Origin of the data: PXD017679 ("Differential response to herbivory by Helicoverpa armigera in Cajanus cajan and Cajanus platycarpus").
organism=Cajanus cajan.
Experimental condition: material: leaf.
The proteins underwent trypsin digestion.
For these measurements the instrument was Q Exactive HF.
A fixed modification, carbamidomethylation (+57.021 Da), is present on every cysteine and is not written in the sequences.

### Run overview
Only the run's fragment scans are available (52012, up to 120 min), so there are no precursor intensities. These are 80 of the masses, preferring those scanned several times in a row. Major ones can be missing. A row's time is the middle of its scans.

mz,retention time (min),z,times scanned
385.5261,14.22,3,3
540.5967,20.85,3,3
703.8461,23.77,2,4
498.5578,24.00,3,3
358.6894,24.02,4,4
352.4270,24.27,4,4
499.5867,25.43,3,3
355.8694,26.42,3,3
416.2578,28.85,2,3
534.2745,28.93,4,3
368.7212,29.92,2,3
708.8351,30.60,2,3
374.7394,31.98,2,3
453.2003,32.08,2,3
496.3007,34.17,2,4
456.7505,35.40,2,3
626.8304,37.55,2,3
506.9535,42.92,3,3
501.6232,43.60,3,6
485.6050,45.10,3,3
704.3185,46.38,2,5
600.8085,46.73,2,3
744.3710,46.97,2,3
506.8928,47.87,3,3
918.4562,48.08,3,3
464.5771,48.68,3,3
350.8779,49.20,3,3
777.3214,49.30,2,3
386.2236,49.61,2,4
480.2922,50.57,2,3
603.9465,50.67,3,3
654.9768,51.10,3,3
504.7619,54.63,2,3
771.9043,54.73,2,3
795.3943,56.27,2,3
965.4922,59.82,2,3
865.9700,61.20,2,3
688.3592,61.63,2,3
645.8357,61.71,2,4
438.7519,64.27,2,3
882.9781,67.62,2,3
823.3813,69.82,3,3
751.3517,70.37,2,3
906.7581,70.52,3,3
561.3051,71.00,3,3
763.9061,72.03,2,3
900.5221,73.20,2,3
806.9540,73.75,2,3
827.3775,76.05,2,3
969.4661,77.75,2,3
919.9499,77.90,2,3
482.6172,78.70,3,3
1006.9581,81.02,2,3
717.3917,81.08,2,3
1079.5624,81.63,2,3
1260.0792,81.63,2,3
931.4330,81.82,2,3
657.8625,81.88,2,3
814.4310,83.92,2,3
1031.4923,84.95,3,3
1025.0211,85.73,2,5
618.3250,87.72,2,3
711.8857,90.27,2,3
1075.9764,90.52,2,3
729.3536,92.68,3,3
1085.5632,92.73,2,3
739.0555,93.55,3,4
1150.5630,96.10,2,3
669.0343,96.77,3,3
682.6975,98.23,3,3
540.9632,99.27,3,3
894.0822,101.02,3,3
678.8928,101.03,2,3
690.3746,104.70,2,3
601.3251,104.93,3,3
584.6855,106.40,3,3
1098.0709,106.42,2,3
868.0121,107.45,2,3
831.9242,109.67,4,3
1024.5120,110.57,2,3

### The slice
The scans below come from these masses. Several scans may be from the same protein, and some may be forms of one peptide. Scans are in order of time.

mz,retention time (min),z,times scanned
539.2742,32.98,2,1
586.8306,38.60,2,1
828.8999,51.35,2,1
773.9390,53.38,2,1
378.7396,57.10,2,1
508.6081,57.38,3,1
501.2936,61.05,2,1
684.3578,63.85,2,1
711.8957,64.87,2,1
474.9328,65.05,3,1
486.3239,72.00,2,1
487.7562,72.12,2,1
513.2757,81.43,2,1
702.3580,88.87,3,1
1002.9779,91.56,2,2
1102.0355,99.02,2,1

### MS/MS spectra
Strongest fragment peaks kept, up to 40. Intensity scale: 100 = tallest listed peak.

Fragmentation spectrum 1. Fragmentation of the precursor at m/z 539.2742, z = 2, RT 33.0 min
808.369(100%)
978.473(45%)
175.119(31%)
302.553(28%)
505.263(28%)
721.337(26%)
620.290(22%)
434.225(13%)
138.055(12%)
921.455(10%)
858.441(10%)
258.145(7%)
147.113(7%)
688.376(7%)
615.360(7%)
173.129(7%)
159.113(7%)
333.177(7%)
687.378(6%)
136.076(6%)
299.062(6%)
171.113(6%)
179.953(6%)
Peak identities:
  147.113 y1
  171.113 GI internal
  258.145 y2-H2O
  333.177 y3
  434.225 y4
  505.263 y5
  620.290 y6
  721.337 y7
  808.369 y8
  921.455 y9
  978.473 y10
Putative peptide: VGISTDATGEK (0.99)

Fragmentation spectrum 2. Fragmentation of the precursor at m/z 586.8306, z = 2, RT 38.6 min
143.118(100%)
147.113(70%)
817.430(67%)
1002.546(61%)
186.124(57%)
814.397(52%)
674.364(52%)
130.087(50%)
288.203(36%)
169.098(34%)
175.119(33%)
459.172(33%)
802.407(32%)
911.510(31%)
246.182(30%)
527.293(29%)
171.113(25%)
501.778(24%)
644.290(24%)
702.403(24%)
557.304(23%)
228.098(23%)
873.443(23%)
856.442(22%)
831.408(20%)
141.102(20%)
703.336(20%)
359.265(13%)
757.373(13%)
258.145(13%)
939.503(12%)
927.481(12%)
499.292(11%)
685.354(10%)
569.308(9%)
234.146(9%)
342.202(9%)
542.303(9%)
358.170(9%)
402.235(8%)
Peak identities:
  130.087 y1-NH3
  143.118 a2
  147.113 y1
  171.113 b2
  186.124 GK internal
  246.182 y2
  342.202 VEI internal
  359.265 y3
  459.172 DDVE internal
  501.778 y9++
  542.303 y10-H2O++
  685.354 b7
  702.403 y6
  814.397 b8
  817.430 y7
  927.481 b9
  1002.546 y9
Putative peptide: AVGKDDVEIVK (0.99)

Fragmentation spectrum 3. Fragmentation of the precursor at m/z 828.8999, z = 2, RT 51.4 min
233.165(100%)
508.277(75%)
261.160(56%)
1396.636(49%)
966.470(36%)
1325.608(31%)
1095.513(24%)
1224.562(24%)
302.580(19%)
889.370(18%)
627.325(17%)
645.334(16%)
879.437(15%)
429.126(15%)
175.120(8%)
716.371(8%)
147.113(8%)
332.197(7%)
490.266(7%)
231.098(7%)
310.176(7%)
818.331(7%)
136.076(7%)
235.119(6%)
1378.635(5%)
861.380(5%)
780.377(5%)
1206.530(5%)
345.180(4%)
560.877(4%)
Peak identities: no assignments
Putative peptide: unidentified

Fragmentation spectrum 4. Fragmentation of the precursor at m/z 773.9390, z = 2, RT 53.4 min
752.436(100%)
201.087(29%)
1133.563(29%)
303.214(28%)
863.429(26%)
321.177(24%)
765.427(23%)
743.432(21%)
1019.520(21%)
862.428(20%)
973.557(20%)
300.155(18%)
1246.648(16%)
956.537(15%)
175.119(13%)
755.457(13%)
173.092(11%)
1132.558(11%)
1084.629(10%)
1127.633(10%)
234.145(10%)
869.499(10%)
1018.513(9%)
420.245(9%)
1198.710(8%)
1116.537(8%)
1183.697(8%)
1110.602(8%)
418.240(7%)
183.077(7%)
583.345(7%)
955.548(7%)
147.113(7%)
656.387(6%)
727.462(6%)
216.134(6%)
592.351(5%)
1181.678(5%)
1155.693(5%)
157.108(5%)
Peak identities: no assignments
Putative peptide: unknown
Some peaks fit a peptide that may have been co-isolated: EAVLNGVSLEDDKR [z=2] - y1 175.119, b2 201.087, b3 300.155, y2 303.214, y3 418.240, y7 862.428, y9 1018.513, y10 1132.558

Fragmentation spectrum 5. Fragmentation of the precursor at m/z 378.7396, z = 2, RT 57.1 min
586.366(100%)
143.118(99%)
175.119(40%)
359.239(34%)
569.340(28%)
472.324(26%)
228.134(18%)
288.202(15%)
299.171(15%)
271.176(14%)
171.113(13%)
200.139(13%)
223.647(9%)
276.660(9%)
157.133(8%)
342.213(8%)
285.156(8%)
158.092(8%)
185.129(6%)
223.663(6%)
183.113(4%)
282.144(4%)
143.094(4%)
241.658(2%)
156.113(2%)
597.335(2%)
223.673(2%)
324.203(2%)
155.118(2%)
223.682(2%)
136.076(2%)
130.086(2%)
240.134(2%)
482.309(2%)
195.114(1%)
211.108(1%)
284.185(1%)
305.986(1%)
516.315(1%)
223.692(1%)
Peak identities:
  143.118 a2
  157.133 LA-CO internal
  158.092 y1-NH3
  171.113 b2
  175.119 y1
  185.129 LA internal
  200.139 IN-CO internal
  228.134 IN internal
  271.176 y2-NH3
  285.156 b3
  288.202 y2
  299.171 NLA internal
  342.213 y3-NH3
  359.239 y3
  472.324 y4
  569.340 y5-NH3
  586.366 y5
Putative peptide: GINLAIR (0.90)

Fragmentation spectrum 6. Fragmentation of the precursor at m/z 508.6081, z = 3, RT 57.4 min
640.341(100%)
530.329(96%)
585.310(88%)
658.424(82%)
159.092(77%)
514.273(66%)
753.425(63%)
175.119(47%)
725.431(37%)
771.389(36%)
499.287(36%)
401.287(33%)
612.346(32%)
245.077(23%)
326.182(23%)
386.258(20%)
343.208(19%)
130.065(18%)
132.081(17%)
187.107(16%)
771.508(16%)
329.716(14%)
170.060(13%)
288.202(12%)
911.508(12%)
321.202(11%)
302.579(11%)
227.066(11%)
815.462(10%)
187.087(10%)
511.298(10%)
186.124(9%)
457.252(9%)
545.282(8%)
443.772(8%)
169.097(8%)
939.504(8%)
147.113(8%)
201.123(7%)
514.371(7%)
Peak identities:
  159.092 W immonium
  169.097 PA internal
  175.119 y1
  326.182 y3-NH3
  343.208 y3
  457.252 y4
  511.298 b5
  514.273 y5
  585.310 y6
  612.346 a6
  640.341 b6
  725.431 a7
  753.425 b7
  771.389 y7
  911.508 a8
  939.504 b8
Putative peptide: RIPSGELWAGNPAR (0.99)

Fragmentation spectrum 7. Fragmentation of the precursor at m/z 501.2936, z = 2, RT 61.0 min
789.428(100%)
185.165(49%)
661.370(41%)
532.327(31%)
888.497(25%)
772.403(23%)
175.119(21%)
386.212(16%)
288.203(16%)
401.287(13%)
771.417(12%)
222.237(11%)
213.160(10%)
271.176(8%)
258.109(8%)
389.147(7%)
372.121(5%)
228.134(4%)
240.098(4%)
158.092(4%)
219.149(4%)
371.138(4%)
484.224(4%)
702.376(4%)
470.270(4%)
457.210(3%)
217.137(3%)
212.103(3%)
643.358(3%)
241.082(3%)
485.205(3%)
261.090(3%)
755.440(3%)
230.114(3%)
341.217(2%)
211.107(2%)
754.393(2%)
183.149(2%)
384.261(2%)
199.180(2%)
Peak identities:
  158.092 y1-NH3
  175.119 y1
  185.165 a2
  213.160 b2
  228.134 VQ internal
  230.114 QE-CO internal
  240.098 QE-H2O internal
  258.109 QE internal
  261.090 EM internal
  271.176 y2-NH3
  288.203 y2
  341.217 b3
  371.138 QEM-H2O internal
  384.261 y3-NH3
  386.212 y6-H2O++
  389.147 QEM internal
  401.287 y3
  532.327 y4
  643.358 y5-H2O
  661.370 y5
  771.417 y6-H2O
  772.403 y6-NH3
  789.428 y6
  888.497 y7
Putative peptide: IVQEMILR (0.99)

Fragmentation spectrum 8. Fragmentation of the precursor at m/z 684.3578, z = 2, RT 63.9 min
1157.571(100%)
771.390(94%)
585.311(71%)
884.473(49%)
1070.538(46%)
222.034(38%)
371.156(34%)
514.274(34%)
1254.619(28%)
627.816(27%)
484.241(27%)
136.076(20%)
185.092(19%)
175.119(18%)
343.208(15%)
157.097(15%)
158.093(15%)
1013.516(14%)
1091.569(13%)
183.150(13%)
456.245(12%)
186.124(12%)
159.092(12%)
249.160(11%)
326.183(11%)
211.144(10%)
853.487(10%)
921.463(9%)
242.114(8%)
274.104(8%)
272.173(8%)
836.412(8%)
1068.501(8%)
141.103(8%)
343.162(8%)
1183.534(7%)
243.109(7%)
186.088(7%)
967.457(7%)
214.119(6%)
Against scan 6, this peptide measures about 156.10 Da lighter. The peaks in common include scan 6's y1, y3, y5, y6 and y7. Shifted by that mass: that scan's b6 to 484.241 (b5 here).
Peak identities:
  157.097 PS-CO internal
  158.093 y1-NH3
  159.092 W immonium
  175.119 y1
  183.150 a2
  185.092 PS internal
  211.144 b2
  242.114 PSG internal
  243.109 AGN internal
  274.104 SGE internal
  326.183 y3-NH3
  343.208 y3
  371.156 PSGE internal
  456.245 a5
  484.241 b5
  514.274 y5
  585.311 y6
  627.816 y12++
  771.390 y7
  884.473 y8
  1013.516 y9
  1070.538 y10
  1157.571 y11
  1254.619 y12
Putative peptide: IPSGELWAGNPAR (0.99)
Probable second peptide in the scan: NADTMNFADIEK [z=2] - b2 186.088, y7 836.412, y8 967.457, y9 1068.501, y10 1183.534

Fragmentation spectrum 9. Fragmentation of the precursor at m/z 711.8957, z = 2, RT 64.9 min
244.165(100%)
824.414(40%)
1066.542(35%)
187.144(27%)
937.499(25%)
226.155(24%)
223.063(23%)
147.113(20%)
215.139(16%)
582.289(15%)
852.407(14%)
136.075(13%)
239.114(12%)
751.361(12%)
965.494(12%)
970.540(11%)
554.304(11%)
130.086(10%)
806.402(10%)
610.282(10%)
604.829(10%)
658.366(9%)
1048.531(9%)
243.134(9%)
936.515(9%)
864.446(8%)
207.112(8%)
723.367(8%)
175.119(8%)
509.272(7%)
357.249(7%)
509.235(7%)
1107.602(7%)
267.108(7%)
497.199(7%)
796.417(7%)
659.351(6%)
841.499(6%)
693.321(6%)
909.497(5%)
Peak identities:
  130.086 y1-NH3
  147.113 y1
  187.144 a2
  215.139 b2
  226.155 y2-H2O
  239.114 TH internal
  243.134 EI internal
  244.165 y2
  267.108 HE internal
  357.249 y3
  497.199 THEE internal
  509.235 HEEI internal
  554.304 y9++
  582.289 b5
  604.829 y10++
  693.321 b6-H2O
  796.417 a7
  806.402 b7-H2O
  824.414 b7
  841.499 y7
  909.497 a8
  937.499 b8
  970.540 y8
  1048.531 b9-H2O
  1066.542 b9
  1107.602 y9
Putative peptide: TLTHEEILEIPK (0.99)

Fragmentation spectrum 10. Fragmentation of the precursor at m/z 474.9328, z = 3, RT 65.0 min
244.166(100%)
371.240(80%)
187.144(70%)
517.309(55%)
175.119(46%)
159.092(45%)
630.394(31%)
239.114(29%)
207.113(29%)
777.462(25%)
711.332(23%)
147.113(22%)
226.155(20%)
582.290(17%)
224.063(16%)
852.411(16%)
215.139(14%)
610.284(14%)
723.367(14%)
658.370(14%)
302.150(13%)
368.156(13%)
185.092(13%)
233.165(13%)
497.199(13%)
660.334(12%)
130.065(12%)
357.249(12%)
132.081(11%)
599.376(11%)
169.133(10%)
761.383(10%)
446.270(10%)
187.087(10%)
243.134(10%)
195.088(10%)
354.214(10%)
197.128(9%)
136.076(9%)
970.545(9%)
Same neutral mass as scan 9, in a different charge state and at about the same time. Recurring here: that scan's b2, b5, y1, y2, y3 and y8.
Peak identities:
  147.113 y1
  187.144 a2
  197.128 b2-H2O
  215.139 b2
  226.155 y2-H2O
  244.166 y2
  357.249 y3
  368.156 THE internal
  497.199 THEE internal
  582.290 b5
  599.376 y5
  711.332 b6
  970.545 y8
Putative peptide: TLTHEEILEIPK (0.99)

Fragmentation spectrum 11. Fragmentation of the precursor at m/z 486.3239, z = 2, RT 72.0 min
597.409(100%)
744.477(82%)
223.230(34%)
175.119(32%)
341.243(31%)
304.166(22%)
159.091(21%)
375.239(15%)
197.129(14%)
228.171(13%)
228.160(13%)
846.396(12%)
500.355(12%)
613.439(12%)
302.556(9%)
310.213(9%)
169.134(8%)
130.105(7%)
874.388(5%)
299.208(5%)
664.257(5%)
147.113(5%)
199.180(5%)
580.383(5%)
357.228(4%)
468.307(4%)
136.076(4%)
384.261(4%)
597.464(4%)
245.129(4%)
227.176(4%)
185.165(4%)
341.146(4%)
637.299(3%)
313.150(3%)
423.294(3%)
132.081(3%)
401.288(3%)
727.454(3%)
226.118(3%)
Peak identities:
  169.134 PV-CO internal
  175.119 y1
  197.129 PV internal
  199.180 LL-CO internal
  227.176 LL internal
  228.171 b2
  245.129 FP internal
  299.208 y5++
  310.213 PVL internal
  357.228 b3-H2O
  375.239 b3
  384.261 y3-NH3
  401.288 y3
  423.294 PVLL internal
  500.355 y4
  580.383 y5-NH3
  597.409 y5
  727.454 y6-NH3
  744.477 y6
Putative peptide: VKFPVLLR (0.90)

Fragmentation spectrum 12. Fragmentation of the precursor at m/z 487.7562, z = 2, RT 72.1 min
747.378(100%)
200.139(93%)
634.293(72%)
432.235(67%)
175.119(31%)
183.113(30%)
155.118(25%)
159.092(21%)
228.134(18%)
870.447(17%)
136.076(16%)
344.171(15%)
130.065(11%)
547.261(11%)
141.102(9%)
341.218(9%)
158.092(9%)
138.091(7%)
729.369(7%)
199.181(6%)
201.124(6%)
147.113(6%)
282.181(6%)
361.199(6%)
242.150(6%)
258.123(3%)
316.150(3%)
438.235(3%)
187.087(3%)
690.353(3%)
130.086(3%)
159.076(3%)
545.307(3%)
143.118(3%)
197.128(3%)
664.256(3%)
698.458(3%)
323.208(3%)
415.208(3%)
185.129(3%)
Peak identities:
  158.092 y1-NH3
  159.092 W immonium
  175.119 y1
  183.113 LS-H2O internal
  200.139 a2
  201.124 LS internal
  228.134 b2
  258.123 AW internal
  316.150 LSD internal
  323.208 b3-H2O
  341.218 b3
  344.171 y2-NH3
  361.199 y2
  415.208 y3-NH3
  432.235 y3
  547.261 y4
  634.293 y5
  729.369 y6-H2O
  747.378 y6
Putative peptide: NLLSDAWR (0.99)

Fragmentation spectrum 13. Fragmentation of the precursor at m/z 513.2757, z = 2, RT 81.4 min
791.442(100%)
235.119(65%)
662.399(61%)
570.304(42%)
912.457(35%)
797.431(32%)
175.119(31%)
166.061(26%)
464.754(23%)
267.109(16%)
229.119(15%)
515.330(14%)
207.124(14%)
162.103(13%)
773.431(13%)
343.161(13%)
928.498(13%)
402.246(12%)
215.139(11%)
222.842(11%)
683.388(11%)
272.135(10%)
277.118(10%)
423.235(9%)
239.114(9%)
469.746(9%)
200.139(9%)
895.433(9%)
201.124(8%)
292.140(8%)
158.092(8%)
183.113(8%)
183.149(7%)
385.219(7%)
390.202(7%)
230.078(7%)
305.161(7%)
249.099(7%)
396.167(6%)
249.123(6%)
Peak identities:
  158.092 y1-NH3
  175.119 y1
  201.124 a2
  229.119 b2
  305.161 y2-NH3
  343.161 b3
  423.235 y3
  570.304 y4
  683.388 y5
  797.431 y6
  895.433 y7-NH3
  912.457 y7
Putative peptide: IDNIFTFR (0.99)

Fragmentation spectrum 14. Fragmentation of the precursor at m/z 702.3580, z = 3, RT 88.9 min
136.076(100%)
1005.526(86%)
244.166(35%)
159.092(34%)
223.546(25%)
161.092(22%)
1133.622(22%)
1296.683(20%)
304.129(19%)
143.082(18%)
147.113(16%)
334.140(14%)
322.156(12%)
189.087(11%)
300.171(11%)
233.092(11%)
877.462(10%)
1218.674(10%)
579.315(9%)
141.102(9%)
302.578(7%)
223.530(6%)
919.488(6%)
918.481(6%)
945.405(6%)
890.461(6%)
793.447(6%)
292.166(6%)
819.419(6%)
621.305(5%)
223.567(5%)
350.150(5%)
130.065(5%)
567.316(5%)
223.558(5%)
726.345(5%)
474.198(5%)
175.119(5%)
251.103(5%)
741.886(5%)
Peak identities:
  136.076 Y immonium
  147.113 y1
  159.092 W immonium
  161.092 a2
  189.087 b2
  233.092 YS-H2O internal
  244.166 y2
  251.103 YS internal
  292.166 YK internal
  300.171 LW internal
  322.156 WY-CO internal
  334.140 b3-H2O
  350.150 WY internal
  567.316 y10++
  579.315 y5
  741.886 y12++
  793.447 y7
  877.462 y15++
  890.461 y8-H2O
  1005.526 y9
  1133.622 y10
  1296.683 y11
Putative peptide: STYSALWYKPDTLFSTPK (0.99)

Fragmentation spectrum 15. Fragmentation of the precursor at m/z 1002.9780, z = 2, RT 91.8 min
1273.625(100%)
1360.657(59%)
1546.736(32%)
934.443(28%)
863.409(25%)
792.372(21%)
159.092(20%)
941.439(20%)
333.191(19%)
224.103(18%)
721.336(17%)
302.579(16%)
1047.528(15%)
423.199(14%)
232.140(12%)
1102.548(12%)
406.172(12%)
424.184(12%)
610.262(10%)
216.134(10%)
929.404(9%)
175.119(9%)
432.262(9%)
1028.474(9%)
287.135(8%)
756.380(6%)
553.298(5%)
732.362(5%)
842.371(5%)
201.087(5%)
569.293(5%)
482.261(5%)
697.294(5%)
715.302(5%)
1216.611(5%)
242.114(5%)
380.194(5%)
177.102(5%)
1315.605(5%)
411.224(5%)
Peak identities: no assignments
Putative peptide: unassigned

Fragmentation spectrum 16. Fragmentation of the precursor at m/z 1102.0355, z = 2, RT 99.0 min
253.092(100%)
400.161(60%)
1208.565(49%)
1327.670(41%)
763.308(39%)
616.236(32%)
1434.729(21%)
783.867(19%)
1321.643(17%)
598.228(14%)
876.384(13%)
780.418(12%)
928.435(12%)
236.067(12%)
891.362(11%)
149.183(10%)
Peak identities:
  253.092 b2
  400.161 b3
  598.228 b5-H2O
  616.236 b5
  763.308 b6
  780.418 y6
  876.384 b7
  1327.670 y11
Putative peptide: DHFSEFLPYSTVYLEVEK (0.90)

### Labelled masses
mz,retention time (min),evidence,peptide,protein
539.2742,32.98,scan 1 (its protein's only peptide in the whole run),VGISTDATGEK,Transmembrane protein C20orf108 family (A0A151TNX1) (rests on one peptide)
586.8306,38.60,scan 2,AVGKDDVEIVK,Insulin-degrading enzyme (A0A151TU43)
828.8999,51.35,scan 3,unknown,-
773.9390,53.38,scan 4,unknown,-
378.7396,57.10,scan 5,GINLAIR,ADP-ribosylation factor GTPase-activating protein AGD13 (A0A151TPI7)
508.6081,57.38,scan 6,RIPSGELWAGNPAR,"Gamma carbonic anhydrase-like 2, mitochondrial (A0A151RRH1)"
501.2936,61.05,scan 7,IVQEMILR,ADP-ribosylation factor GTPase-activating protein AGD13 (A0A151TPI7)
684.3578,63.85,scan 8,IPSGELWAGNPAR,"Gamma carbonic anhydrase-like 2, mitochondrial (A0A151RRH1)"
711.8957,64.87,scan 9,TLTHEEILEIPK,"Gamma carbonic anhydrase-like 2, mitochondrial (A0A151RRH1)"
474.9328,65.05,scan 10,TLTHEEILEIPK,"Gamma carbonic anhydrase-like 2, mitochondrial (A0A151RRH1)"
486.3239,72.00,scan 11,VKFPVLLR,Insulin-degrading enzyme (A0A151TU43)
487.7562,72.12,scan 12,NLLSDAWR,Insulin-degrading enzyme (A0A151TU43)
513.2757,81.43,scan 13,IDNIFTFR,Insulin-degrading enzyme (A0A151TU43)
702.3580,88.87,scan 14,STYSALWYKPDTLFSTPK,Insulin-degrading enzyme (A0A151TU43)
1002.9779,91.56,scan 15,unknown,-
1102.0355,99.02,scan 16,DHFSEFLPYSTVYLEVEK,"Gamma carbonic anhydrase-like 2, mitochondrial (A0A151RRH1)"

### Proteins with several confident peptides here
- Scans 2, 11, 12, 13 and 14: 5 peptides of Insulin-degrading enzyme (KK1_009741, A0A151TU43). These scans cover residues 2-12, 149-156, 500-507, 509-526 and 939-946 of its 964 residues.
- Scans 5 and 7: 2 peptides of ADP-ribosylation factor GTPase-activating protein AGD13 (KK1_022618, A0A151TPI7). These scans cover residues 16-22 and 149-156 of its 185 residues.
- Scans 6, 8, 9, 10 and 16: 4 peptides of Gamma carbonic anhydrase-like 2, mitochondrial (KK1_033351, A0A151RRH1). These scans cover residues 190-203, 207-218 and 229-246 of its 255 residues.